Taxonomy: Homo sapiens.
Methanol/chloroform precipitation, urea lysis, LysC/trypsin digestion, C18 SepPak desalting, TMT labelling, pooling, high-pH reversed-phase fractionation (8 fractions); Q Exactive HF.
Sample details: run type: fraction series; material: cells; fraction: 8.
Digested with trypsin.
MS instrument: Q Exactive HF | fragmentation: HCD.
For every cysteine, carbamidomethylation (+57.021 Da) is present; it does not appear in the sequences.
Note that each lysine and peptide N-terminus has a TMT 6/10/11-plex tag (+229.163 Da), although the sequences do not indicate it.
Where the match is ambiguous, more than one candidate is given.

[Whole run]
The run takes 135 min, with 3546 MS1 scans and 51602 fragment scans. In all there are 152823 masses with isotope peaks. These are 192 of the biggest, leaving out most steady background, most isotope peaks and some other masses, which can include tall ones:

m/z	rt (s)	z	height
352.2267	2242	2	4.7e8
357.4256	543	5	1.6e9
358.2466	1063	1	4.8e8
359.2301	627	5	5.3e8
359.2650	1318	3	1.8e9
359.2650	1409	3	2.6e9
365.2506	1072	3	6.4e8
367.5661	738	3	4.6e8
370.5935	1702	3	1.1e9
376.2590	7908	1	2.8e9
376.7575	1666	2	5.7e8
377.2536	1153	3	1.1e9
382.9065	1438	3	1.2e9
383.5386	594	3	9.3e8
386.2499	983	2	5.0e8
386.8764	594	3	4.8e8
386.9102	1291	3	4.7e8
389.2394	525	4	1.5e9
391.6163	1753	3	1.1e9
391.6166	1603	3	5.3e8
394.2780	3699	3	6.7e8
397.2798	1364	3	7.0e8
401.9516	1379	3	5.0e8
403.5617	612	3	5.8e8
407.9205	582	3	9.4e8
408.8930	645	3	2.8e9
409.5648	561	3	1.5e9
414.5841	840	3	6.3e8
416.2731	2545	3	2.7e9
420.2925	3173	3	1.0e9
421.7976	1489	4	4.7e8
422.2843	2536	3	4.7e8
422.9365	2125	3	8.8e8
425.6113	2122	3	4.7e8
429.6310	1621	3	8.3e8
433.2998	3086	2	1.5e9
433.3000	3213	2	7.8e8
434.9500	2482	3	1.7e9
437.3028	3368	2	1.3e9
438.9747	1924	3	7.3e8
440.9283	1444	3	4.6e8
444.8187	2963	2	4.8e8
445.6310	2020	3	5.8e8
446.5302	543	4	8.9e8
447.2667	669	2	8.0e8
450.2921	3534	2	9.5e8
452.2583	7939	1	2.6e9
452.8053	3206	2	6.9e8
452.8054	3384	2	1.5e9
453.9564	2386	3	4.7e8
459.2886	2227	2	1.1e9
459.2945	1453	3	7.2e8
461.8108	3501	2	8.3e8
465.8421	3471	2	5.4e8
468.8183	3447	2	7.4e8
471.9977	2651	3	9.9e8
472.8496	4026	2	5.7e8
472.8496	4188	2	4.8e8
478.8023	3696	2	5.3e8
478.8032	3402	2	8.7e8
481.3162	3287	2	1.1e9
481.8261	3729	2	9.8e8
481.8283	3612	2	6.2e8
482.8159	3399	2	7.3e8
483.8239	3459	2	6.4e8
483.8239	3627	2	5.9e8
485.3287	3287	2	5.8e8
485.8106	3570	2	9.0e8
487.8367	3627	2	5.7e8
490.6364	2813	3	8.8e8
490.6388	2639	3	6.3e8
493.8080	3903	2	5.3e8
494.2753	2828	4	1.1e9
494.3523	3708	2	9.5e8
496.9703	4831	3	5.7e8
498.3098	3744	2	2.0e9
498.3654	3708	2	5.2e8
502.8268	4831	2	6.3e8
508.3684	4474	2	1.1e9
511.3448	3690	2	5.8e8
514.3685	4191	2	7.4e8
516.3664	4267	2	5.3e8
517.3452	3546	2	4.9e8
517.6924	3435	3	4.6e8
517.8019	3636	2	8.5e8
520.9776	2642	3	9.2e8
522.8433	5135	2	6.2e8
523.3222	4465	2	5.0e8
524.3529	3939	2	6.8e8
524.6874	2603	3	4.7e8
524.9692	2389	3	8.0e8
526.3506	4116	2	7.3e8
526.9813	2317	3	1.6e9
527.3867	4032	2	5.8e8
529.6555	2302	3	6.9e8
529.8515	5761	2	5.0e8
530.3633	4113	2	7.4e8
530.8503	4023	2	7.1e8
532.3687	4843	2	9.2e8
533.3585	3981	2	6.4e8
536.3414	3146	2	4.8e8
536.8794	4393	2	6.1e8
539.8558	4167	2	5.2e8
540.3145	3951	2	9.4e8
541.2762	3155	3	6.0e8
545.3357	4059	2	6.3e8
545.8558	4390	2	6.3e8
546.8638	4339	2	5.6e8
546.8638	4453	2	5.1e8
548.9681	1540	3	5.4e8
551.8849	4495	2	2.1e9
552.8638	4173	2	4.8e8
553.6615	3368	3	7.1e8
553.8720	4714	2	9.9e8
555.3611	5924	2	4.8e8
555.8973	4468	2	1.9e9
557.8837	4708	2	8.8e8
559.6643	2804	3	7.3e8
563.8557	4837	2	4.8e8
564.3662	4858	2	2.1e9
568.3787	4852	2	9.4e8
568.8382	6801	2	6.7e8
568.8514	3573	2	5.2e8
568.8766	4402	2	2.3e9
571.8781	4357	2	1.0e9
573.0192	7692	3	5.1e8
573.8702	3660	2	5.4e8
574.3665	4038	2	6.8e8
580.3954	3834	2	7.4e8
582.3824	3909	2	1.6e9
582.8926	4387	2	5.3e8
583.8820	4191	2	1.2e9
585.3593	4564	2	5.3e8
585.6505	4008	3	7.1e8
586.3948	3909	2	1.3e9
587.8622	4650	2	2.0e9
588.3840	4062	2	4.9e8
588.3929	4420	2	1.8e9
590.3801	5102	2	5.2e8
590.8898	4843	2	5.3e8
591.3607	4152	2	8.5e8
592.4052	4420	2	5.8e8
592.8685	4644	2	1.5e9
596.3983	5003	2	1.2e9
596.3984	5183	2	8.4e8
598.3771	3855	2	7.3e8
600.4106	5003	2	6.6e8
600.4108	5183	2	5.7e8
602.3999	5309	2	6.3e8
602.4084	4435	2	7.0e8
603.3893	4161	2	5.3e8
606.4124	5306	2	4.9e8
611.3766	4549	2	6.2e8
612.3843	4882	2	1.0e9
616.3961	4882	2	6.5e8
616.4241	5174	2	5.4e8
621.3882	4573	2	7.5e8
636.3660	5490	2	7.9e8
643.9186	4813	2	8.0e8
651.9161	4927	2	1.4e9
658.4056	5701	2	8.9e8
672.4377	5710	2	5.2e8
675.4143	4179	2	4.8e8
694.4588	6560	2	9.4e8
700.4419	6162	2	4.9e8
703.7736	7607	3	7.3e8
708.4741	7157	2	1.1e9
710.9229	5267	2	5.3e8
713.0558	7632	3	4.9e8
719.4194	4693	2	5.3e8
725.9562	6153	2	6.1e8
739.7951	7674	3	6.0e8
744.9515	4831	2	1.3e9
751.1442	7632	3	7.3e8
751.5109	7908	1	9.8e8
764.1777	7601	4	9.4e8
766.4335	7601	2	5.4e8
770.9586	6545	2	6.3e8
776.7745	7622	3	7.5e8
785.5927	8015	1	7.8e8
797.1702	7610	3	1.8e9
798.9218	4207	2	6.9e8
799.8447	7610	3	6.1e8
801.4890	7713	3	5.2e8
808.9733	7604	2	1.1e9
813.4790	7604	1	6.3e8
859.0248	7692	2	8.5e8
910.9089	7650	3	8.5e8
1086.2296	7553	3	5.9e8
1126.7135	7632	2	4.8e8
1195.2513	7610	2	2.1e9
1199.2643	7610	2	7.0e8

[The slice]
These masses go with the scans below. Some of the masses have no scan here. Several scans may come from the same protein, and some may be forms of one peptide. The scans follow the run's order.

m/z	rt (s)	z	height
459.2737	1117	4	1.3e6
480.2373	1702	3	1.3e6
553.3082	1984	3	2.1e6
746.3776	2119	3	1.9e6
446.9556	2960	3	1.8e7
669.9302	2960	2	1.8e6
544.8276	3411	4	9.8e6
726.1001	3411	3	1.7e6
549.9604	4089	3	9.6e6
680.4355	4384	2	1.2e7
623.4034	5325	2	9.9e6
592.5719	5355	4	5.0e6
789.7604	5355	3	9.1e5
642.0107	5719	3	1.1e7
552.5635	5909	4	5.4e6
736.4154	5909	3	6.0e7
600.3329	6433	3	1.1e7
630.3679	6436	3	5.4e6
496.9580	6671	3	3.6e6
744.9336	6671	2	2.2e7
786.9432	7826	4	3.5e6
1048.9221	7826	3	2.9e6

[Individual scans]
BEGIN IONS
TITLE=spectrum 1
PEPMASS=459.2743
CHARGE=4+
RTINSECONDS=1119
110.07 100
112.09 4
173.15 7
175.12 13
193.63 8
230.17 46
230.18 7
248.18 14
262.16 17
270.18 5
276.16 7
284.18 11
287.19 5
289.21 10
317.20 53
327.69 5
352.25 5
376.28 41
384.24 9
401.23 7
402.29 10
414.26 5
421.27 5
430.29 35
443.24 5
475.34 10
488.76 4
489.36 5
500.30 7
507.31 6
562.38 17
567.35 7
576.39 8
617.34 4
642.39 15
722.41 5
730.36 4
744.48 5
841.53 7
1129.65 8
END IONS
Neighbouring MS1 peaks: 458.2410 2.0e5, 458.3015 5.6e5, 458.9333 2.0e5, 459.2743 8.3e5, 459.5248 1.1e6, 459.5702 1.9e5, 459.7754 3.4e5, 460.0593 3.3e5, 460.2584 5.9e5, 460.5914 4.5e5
Fragment annotation: [(376.28, "y1 +K"), (489.36, "y2 +L"), (576.39, "y3 +S"), (744.48, "y5 +PA"), (841.53, "y6 +P"), (421.27, "y6++"), (642.39, "y10++"), (317.20, "b1 +S"), (414.26, "b2 +P"), (276.16, "b3++ +H"), (488.76, "b7-NH3++"), (289.21, "a1"), (443.24, "GQTR internal"), (110.07, "imm(H)"), (112.09, "imm(R-NH3)"), (230.17, "intact tag")]
Sequence: SPHGQTRPPASLK
Chance of being right: 99%

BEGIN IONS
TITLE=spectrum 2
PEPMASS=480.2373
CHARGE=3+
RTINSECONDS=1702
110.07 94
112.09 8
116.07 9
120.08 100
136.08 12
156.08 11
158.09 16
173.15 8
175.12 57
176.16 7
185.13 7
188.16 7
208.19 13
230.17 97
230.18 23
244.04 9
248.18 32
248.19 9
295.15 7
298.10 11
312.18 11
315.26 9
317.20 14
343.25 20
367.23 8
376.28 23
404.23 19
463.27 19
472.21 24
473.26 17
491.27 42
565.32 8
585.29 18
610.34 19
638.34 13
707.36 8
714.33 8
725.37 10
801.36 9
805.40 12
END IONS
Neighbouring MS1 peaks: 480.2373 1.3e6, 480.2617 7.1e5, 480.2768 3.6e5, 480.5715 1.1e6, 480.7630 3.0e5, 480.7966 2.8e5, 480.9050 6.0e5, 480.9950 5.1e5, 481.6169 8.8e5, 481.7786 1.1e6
Fragment annotation: [(175.12, "y1 +R"), (312.18, "y2 +H"), (472.21, "y3 +C"), (585.29, "y4 +L"), (714.33, "y5 +E"), (801.36, "y6 +S"), (317.20, "b1 +S"), (404.23, "b2 +S"), (491.27, "b3 +S"), (638.34, "b4 +F"), (725.37, "b5 +S"), (158.09, "y1-NH3"), (295.15, "y2-NH3"), (473.26, "b3-H2O"), (707.36, "b5-H2O"), (463.27, "a3"), (610.34, "a4"), (298.10, "CH internal"), (110.07, "imm(H)"), (112.09, "imm(R-NH3)"), (120.08, "imm(F)"), (230.17, "intact tag")]
Sequence: SSSFSELCHR
Chance of being right: 99%

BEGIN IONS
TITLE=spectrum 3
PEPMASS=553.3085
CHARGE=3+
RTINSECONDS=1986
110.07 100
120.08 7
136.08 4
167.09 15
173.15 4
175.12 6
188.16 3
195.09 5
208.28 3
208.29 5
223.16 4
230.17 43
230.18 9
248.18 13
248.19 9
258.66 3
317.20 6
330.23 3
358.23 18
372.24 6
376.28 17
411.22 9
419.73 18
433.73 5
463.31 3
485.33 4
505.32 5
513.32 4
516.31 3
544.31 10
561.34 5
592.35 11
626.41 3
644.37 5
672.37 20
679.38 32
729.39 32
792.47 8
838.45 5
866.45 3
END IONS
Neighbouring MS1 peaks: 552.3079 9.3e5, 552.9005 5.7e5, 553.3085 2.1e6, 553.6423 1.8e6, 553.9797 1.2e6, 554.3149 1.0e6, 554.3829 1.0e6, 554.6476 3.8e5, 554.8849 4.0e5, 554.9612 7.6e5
Fragment annotation: [(376.28, "y1 +K"), (505.32, "y2 +E"), (592.35, "y3 +S"), (679.38, "y4 +S"), (792.47, "y5 +I"), (358.23, "b1 +Q"), (544.31, "b2 +W"), (672.37, "b3 +Q"), (729.39, "b4 +G"), (866.45, "b5 +H"), (433.73, "b5++"), (330.23, "a1"), (516.31, "a2"), (644.37, "a3"), (838.45, "a5"), (167.09, "GH-CO internal"), (195.09, "GH internal"), (110.07, "imm(H)"), (230.17, "intact tag")]
Sequence: QWQGHISSEK
Chance of being right: 99%

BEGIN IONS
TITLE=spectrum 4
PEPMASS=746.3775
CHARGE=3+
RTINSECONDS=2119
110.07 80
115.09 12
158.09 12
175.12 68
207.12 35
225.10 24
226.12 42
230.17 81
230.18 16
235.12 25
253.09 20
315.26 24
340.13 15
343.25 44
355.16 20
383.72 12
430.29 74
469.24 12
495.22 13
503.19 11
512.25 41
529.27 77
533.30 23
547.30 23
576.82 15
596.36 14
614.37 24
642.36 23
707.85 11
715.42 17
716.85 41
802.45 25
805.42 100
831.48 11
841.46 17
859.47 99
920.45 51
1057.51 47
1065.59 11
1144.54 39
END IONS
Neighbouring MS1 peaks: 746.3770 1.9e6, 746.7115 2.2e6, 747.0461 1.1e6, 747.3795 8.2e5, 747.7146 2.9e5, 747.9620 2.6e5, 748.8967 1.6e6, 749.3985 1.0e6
Fragment annotation: [(175.12, "y1 +R"), (529.27, "y4 +PQE"), (642.36, "y5 +L"), (805.42, "y6 +Y"), (920.45, "y7 +D"), (1057.51, "y8 +H"), (1144.54, "y9 +S"), (343.25, "b1 +L"), (430.29, "b2 +S"), (614.37, "b4 +PS"), (715.42, "b5 +T"), (802.45, "b6 +S"), (859.47, "b7 +G"), (547.30, "b9++ +PH"), (716.85, "b12++ +SHD"), (158.09, "y1-NH3"), (512.25, "y4-NH3"), (596.36, "b4-H2O"), (841.46, "b7-H2O"), (707.85, "b12-H2O++"), (315.26, "a1"), (831.48, "a7"), (207.12, "PH-CO internal"), (225.10, "HS internal"), (226.12, "PQ internal"), (235.12, "PH internal"), (253.09, "HD internal"), (340.13, "SHD internal"), (355.16, "PQE internal"), (503.19, "SHDY internal"), (110.07, "imm(H)"), (230.17, "intact tag")]
Sequence: LSPSTSGPHSHDYLPQER
Chance of being right: 99%

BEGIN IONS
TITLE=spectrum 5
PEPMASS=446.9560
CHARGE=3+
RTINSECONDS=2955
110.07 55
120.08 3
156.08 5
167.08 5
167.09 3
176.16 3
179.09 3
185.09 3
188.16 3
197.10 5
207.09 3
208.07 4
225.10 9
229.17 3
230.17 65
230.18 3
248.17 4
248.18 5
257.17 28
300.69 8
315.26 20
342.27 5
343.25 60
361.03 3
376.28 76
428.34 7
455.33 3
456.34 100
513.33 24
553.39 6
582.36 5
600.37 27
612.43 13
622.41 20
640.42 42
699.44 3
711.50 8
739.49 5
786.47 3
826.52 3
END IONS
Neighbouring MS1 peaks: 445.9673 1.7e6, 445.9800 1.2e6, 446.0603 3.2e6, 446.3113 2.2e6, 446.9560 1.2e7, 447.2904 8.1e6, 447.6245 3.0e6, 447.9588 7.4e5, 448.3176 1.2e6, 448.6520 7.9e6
Fragment annotation: [(376.28, "y1 +K"), (513.33, "y2 +H"), (257.17, "y2++"), (600.37, "y3 +S"), (300.69, "y3++"), (699.44, "y4 +V"), (786.47, "y5 +S"), (343.25, "b1 +I"), (456.34, "b2 +L"), (553.39, "b3 +P"), (640.42, "b4 +S"), (739.49, "b5 +V"), (826.52, "b6 +S"), (582.36, "y3-H2O"), (622.41, "b4-H2O"), (315.26, "a1"), (428.34, "a2"), (612.43, "a4"), (711.50, "a5"), (167.08, "PS-H2O internal"), (185.09, "PS internal"), (197.10, "SH-CO internal"), (207.09, "SH-H2O internal"), (225.10, "SH internal"), (110.07, "imm(H)"), (230.17, "intact tag")]
Sequence: ILPSVSHK
Chance of being right: 90%

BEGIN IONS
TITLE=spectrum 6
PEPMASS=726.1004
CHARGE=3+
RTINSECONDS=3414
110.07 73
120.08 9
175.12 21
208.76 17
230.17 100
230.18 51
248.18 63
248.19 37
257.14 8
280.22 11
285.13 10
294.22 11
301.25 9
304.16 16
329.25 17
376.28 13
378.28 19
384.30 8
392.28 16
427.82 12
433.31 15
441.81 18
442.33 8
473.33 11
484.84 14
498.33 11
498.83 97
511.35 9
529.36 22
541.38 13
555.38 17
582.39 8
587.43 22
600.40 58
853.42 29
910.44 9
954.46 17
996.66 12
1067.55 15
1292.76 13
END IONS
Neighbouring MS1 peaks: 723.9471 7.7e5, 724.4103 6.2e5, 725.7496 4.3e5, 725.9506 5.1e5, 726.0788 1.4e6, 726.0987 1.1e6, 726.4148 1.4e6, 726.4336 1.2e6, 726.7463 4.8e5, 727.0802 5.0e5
Fragment annotation: [(175.12, "y1 +R"), (304.16, "y2 +E"), (853.42, "y7"), (954.46, "y8 +T"), (1067.55, "y9 +I"), (587.43, "b1 +K"), (294.22, "b1++"), (392.28, "b3++ +PV"), (441.81, "b4++ +V"), (996.66, "b5 +N"), (498.83, "b5++"), (555.38, "b6++ +I"), (110.07, "imm(H)"), (230.17, "intact tag")]
Sequence: KPVVNIITPSHVEER
Chance of being right: 99%

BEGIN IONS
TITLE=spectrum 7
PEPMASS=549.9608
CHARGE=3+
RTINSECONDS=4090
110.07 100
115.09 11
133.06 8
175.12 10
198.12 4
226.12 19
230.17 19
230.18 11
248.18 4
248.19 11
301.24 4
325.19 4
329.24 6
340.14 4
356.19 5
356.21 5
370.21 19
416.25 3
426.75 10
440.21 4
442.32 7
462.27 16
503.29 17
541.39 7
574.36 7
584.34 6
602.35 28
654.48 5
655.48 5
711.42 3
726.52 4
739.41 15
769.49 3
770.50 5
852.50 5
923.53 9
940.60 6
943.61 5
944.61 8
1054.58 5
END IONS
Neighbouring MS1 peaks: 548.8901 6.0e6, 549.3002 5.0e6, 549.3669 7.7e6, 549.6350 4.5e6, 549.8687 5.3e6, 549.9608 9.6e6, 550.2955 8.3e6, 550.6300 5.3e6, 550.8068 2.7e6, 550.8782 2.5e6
Fragment annotation: [(133.06, "y1 +N"), (416.25, "b1 +W"), (503.29, "b2 +S"), (602.35, "b3 +V"), (739.41, "b4 +H"), (370.21, "b4++"), (852.50, "b5 +I"), (426.75, "b5++"), (923.53, "b6 +A"), (462.27, "b6++"), (1054.58, "b7 +M"), (440.21, "y4-NH3"), (584.34, "b3-H2O"), (574.36, "a3"), (711.42, "a4"), (198.12, "PQ-CO internal"), (226.12, "PQ internal"), (325.19, "PQV internal"), (340.14, "AMH internal"), (110.07, "imm(H)"), (230.17, "intact tag")]
Sequence: WSVHIAMHPQVN
Chance of being right: 99%

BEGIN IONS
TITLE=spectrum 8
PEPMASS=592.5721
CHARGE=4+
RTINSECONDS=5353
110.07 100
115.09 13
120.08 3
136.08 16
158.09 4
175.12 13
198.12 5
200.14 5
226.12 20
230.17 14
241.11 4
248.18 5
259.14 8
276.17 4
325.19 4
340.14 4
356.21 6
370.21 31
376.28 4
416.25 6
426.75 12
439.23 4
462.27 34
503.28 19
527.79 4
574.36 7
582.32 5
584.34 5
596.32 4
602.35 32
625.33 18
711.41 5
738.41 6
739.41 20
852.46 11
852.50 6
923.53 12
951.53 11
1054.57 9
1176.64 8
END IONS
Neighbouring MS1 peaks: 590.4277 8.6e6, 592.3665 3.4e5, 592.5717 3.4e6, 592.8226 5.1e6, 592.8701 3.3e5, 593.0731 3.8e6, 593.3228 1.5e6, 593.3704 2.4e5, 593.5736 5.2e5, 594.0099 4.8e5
Relative to scan 7, the neutral mass is about 719.40 Da heavier. Shared peaks include scan 7's b2, b3, b4, b4++, b5, b5++, b6 and b7. Moved by the same mass: that scan's y1 to 852.46 (y7 here).
Fragment annotation: [(175.12, "y1 +R"), (276.17, "y2 +T"), (462.27, "y4 +SV"), (625.33, "y5 +Y"), (738.41, "y6 +I"), (852.46, "y7 +N"), (951.53, "y8 +V"), (1176.64, "y10 +PQ"), (416.25, "b1 +W"), (503.28, "b2 +S"), (602.35, "b3 +V"), (739.41, "b4 +H"), (370.21, "b4++"), (852.50, "b5 +I"), (426.75, "b5++"), (923.53, "b6 +A"), (1054.57, "b7 +M"), (527.79, "b7++"), (596.32, "b8++ +H"), (158.09, "y1-NH3"), (259.14, "y2-NH3"), (584.34, "b3-H2O"), (574.36, "a3"), (711.41, "a4"), (198.12, "PQ-CO internal"), (226.12, "PQ internal"), (325.19, "PQV internal"), (340.14, "AMH internal"), (439.23, "PQVN internal"), (110.07, "imm(H)"), (136.08, "imm(Y)"), (230.17, "intact tag")]
Sequence: WSVHIAMHPQVNIYSVTR
Chance of being right: 99%

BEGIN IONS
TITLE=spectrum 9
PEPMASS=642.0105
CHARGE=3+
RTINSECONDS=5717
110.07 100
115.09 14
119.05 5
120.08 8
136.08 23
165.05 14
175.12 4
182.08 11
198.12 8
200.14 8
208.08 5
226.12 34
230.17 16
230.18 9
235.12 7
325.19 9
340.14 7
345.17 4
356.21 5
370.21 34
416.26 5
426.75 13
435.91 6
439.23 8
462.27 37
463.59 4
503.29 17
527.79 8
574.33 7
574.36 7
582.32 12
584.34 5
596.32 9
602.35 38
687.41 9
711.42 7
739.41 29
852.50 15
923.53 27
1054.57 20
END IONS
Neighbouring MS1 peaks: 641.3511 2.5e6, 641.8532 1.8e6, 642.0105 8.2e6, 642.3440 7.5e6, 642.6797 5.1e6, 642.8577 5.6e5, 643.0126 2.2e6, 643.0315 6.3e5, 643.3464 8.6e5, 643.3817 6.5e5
Compared with scan 7, this peptide measures about 276.15 Da heavier. Shared peaks include scan 7's b3, b4, b4++, b5, b5++, b6, b6++ and b7.
Fragment annotation: [(182.08, "y1 +Y"), (503.29, "b2 +WS"), (602.35, "b3 +V"), (739.41, "b4 +H"), (370.21, "b4++"), (852.50, "b5 +I"), (426.75, "b5++"), (923.53, "b6 +A"), (462.27, "b6++"), (1054.57, "b7 +M"), (527.79, "b7++"), (596.32, "b8++ +H"), (584.34, "b3-H2O"), (574.36, "a3"), (711.42, "a4"), (198.12, "PQ-CO internal"), (226.12, "PQ internal"), (235.12, "HP internal"), (325.19, "PQV internal"), (340.14, "AMH internal"), (439.23, "PQVN internal"), (110.07, "imm(H)"), (136.08, "imm(Y)"), (230.17, "intact tag")]
Sequence: WSVHIAMHPQVNIY
Chance of being right: 99%

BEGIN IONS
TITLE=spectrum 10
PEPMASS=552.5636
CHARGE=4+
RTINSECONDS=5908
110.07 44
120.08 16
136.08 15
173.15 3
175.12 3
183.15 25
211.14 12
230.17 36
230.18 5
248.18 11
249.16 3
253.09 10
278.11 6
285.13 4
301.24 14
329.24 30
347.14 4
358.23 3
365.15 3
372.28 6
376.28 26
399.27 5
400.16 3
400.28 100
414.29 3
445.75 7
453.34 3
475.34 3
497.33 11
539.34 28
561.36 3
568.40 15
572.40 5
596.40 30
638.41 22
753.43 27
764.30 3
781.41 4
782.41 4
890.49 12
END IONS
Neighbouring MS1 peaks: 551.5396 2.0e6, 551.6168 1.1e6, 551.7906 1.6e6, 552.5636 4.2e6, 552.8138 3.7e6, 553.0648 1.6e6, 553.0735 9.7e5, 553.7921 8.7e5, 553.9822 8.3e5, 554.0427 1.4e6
Fragment annotation: [(376.28, "y1 +K"), (539.34, "y2 +Y"), (638.41, "y3 +V"), (753.43, "y4 +D"), (890.49, "y5 +H"), (445.75, "y5++"), (329.24, "b1 +V"), (400.28, "b2 +A"), (497.33, "b3 +P"), (596.40, "b4 +V"), (301.24, "a1"), (372.28, "a2"), (568.40, "a4"), (183.15, "PL-CO internal"), (211.14, "PL internal"), (253.09, "HD internal"), (278.11, "YN internal"), (285.13, "FH internal"), (347.14, "YNS-H2O internal"), (365.15, "YNS internal"), (400.16, "FHD internal"), (110.07, "imm(H)"), (120.08, "imm(F)"), (136.08, "imm(Y)"), (230.17, "intact tag")]
Sequence: VAPVPLYNSFHDVYK
Chance of being right: 99%

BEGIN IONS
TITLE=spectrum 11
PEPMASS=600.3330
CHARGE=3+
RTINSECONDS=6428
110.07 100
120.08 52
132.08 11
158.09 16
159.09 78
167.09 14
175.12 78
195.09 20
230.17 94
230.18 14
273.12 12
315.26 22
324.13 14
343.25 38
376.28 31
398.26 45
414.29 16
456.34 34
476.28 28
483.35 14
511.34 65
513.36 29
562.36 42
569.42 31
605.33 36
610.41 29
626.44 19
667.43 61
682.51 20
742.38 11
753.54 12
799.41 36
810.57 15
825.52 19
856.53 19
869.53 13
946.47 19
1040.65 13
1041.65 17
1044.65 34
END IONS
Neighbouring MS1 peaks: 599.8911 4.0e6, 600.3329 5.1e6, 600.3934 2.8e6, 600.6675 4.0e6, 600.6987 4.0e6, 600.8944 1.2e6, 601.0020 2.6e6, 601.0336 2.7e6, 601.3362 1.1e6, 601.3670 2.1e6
Fragment annotation: [(175.12, "y1 +R"), (476.28, "y4 +LST"), (605.33, "y5 +E"), (742.38, "y6 +H"), (799.41, "y7 +G"), (946.47, "y8 +F"), (398.26, "b2 +PA"), (511.34, "b3 +L"), (610.41, "b4 +V"), (667.43, "b5 +G"), (158.09, "y1-NH3"), (483.35, "a3"), (167.09, "GH-CO internal"), (195.09, "GH internal"), (324.13, "GHE internal"), (110.07, "imm(H)"), (120.08, "imm(F)"), (159.09, "imm(W)"), (230.17, "intact tag")]
Sequence: PALVGWFGHELSTR
Chance of being right: 99%

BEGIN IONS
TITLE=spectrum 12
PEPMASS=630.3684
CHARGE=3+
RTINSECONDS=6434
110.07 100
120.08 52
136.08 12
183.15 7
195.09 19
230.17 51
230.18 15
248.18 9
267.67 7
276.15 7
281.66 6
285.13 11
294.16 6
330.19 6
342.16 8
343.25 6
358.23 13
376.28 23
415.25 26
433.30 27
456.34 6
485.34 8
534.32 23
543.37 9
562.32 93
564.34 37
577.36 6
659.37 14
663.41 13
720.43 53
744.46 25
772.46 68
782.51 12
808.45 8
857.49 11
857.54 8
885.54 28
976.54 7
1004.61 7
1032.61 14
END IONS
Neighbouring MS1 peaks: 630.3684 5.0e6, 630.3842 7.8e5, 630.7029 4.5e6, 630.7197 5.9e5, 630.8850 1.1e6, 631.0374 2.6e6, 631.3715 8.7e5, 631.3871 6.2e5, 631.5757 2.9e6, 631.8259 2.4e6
Fragment annotation: [(376.28, "y1 +K"), (433.30, "y2 +G"), (564.34, "y3 +M"), (663.41, "y4 +V"), (720.43, "y5 +G"), (857.49, "y6 +H"), (358.23, "b1 +Q"), (415.25, "b2 +G"), (562.32, "b3 +F"), (659.37, "b4 +P"), (772.46, "b5 +I"), (885.54, "b6 +I"), (1032.61, "b7 +F"), (534.32, "a3"), (744.46, "a5"), (857.54, "a6"), (1004.61, "a7"), (195.09, "HG internal"), (285.13, "FH internal"), (294.16, "HGV internal"), (342.16, "FHG internal"), (110.07, "imm(H)"), (120.08, "imm(F)"), (230.17, "intact tag")]
Sequence: QGFPIIFHGVMGK
Chance of being right: 99%

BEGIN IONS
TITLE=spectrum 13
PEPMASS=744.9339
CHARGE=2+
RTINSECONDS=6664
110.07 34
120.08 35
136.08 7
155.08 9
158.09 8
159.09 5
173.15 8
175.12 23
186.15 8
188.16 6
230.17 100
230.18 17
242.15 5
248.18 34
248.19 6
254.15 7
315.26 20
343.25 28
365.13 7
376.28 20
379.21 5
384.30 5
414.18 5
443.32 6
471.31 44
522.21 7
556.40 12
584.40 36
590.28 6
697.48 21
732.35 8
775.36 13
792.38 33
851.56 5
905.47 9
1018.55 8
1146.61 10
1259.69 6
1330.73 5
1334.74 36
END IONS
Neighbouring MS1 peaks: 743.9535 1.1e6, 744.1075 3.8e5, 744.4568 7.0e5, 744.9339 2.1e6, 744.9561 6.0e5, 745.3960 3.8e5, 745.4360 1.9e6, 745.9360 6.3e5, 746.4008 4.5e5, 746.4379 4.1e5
Fragment annotation: [(175.12, "y1 +R"), (379.21, "y3 +GF"), (792.38, "y7"), (905.47, "y8 +I"), (1018.55, "y9 +L"), (1146.61, "y10 +Q"), (343.25, "b1 +L"), (471.31, "b2 +Q"), (584.40, "b3 +L"), (697.48, "b4 +I"), (851.56, "b6 +PG"), (158.09, "y1-NH3"), (522.21, "y4-NH3"), (775.36, "y7-NH3"), (315.26, "a1"), (443.32, "a2"), (556.40, "a3"), (155.08, "PG internal"), (242.15, "QL internal"), (254.15, "PGV internal"), (365.13, "CGF internal"), (414.18, "PGVC internal"), (120.08, "imm(F)"), (230.17, "intact tag")]
Sequence: LQLIPGVCGFR
Chance of being right: 99%

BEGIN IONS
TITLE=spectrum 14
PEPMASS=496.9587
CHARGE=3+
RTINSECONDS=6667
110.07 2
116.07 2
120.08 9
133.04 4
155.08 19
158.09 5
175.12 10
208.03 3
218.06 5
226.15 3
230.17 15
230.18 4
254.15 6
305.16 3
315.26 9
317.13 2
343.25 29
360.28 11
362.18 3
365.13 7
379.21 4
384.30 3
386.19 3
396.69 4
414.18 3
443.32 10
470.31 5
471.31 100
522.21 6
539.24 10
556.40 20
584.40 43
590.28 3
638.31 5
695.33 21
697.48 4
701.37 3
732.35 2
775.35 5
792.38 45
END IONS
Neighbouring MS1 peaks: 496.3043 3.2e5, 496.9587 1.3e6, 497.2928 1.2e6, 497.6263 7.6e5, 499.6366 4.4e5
The same neutral mass as scan 13, in a different charge state and at about the same time. The peaks in common include that scan's b1, b2, b3, b4, y1, y3 and y7.
Fragment annotation: [(175.12, "y1 +R"), (379.21, "y3 +GF"), (539.24, "y4 +C"), (638.31, "y5 +V"), (695.33, "y6 +G"), (792.38, "y7 +P"), (396.69, "y7++"), (343.25, "b1 +L"), (471.31, "b2 +Q"), (584.40, "b3 +L"), (697.48, "b4 +I"), (158.09, "y1-NH3"), (305.16, "y2-NH3"), (362.18, "y3-NH3"), (522.21, "y4-NH3"), (775.35, "y7-NH3"), (315.26, "a1"), (443.32, "a2"), (556.40, "a3"), (155.08, "PG internal"), (218.06, "CG internal"), (254.15, "PGV internal"), (317.13, "GVC internal"), (365.13, "CGF internal"), (414.18, "PGVC internal"), (120.08, "imm(F)"), (133.04, "imm(C(cam))"), (230.17, "intact tag")]
Sequence: LQLIPGVCGFR
Chance of being right: 99%

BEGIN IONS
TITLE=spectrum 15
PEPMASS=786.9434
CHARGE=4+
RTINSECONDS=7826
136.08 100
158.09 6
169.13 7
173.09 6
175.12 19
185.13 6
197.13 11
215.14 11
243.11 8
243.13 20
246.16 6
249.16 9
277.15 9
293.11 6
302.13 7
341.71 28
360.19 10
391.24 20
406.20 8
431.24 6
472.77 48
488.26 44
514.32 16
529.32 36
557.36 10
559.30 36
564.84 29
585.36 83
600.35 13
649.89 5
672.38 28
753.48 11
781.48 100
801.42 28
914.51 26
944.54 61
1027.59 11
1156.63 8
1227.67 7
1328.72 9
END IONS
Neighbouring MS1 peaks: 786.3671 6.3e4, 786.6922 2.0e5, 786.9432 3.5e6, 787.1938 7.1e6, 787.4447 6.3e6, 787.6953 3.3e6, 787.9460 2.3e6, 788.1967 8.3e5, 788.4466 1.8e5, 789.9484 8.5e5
Fragment annotation: [(175.12, "y1 +R"), (246.16, "y2 +A"), (431.24, "y4 +NA"), (488.26, "y5 +G"), (559.30, "y6 +A"), (672.38, "y7 +L"), (801.42, "y8 +E"), (914.51, "y9 +L"), (1027.59, "y10 +I"), (1156.63, "y11 +E"), (1227.67, "y12 +A"), (1328.72, "y13 +T"), (514.32, "b4"), (585.36, "b5 +A"), (781.48, "b7 +PV"), (944.54, "b8 +Y"), (158.09, "y1-NH3"), (557.36, "a5"), (753.48, "a7"), (169.13, "PV-CO internal"), (173.09, "TA internal"), (185.13, "LA internal"), (197.13, "PV internal"), (215.14, "LT internal"), (243.11, "AGN internal"), (243.13, "LE internal"), (249.16, "YL-CO internal"), (277.15, "YL internal"), (293.11, "EY internal"), (302.13, "TAE internal"), (360.19, "PVY internal"), (406.20, "LEY internal"), (136.08, "imm(Y)")]
Sequence: VGAGAPVYLAAVLEYLTAEILELAGNAAR
Chance of being right: 99%

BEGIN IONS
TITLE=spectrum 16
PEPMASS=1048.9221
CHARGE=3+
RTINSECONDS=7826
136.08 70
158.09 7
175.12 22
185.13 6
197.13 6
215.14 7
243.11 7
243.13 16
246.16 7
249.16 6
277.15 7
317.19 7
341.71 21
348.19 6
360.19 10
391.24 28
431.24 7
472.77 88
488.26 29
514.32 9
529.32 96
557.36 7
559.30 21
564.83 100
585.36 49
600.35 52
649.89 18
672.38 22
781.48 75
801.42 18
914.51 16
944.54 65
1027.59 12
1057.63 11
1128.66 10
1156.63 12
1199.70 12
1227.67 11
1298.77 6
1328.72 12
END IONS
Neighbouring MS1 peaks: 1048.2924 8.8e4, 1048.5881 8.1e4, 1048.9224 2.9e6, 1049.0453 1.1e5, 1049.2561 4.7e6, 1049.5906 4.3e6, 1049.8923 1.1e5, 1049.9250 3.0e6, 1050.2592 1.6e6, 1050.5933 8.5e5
Same neutral mass as scan 15, in a different charge state and at about the same time. The peaks in common include scan 15's y6, y7, y8, y9, y10, y11, y12 and y13.
Fragment annotation: [(175.12, "y1 +R"), (246.16, "y2 +A"), (317.19, "y3 +A"), (431.24, "y4 +N"), (488.26, "y5 +G"), (559.30, "y6 +A"), (672.38, "y7 +L"), (801.42, "y8 +E"), (914.51, "y9 +L"), (1027.59, "y10 +I"), (1156.63, "y11 +E"), (1227.67, "y12 +A"), (1328.72, "y13 +T"), (514.32, "b4"), (585.36, "b5 +A"), (781.48, "b7 +PV"), (944.54, "b8 +Y"), (1057.63, "b9 +L"), (1128.66, "b10 +A"), (1199.70, "b11 +A"), (1298.77, "b12 +V"), (158.09, "y1-NH3"), (557.36, "a5"), (185.13, "LA internal"), (197.13, "PV internal"), (215.14, "LT internal"), (243.11, "AGN internal"), (243.13, "LE internal"), (249.16, "YL-CO internal"), (277.15, "YL internal"), (348.19, "YLA internal"), (360.19, "PVY internal"), (136.08, "imm(Y)")]
Sequence: VGAGAPVYLAAVLEYLTAEILELAGNAAR
Chance of being right: 99%

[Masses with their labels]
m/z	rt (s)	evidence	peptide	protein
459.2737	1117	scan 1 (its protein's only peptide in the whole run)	SPHGQTRPPASLK	ECT2 (rests on one peptide)
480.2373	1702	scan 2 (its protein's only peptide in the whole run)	SSSFSELCHR	EEIG2 (rests on one peptide)
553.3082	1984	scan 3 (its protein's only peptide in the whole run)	QWQGHISSEK	ZC3H7A (rests on one peptide)
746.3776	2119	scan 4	LSPSTSGPHSHDYLPQER	MOV10
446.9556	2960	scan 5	ILPSVSHK	-
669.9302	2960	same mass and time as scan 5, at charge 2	ILPSVSHK	-
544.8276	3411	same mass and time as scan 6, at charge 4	KPVVNIITPSHVEER	KYNU
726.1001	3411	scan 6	KPVVNIITPSHVEER	KYNU
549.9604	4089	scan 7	WSVHIAMHPQVN	FSCN1
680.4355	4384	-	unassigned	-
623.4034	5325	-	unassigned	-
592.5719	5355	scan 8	WSVHIAMHPQVNIYSVTR	FSCN1
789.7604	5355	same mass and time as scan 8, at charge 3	WSVHIAMHPQVNIYSVTR	FSCN1
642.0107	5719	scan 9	WSVHIAMHPQVNIY	FSCN1
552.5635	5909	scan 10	VAPVPLYNSFHDVYK	KYNU
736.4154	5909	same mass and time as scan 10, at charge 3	VAPVPLYNSFHDVYK	KYNU
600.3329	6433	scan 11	PALVGWFGHELSTR	KYNU
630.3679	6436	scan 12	QGFPIIFHGVMGK	MOV10
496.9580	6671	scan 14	LQLIPGVCGFR	KYNU
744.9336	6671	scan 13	LQLIPGVCGFR	KYNU
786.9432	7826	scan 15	VGAGAPVYLAAVLEYLTAEILELAGNAAR	H2AX (or a close relative)
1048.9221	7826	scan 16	VGAGAPVYLAAVLEYLTAEILELAGNAAR	H2AX (or a close relative)

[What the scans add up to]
- Scans 4 and 12: 2 peptides of Helicase MOV-10 (MOV10, Q9HCE1). These scans cover residues 772-784 and 968-985 of its 1003 residues.
- Scans 6, 10, 11, 13 and 14: 4 peptides of Kynureninase (KYNU, Q16719). These scans cover residues 300-313, 320-330, 385-399 and 435-449 of its 465 residues.
- Scans 7, 8 and 9: 3 peptides of Fascin (FSCN1, Q16658). These scans cover residues 132-149 of its 493 residues.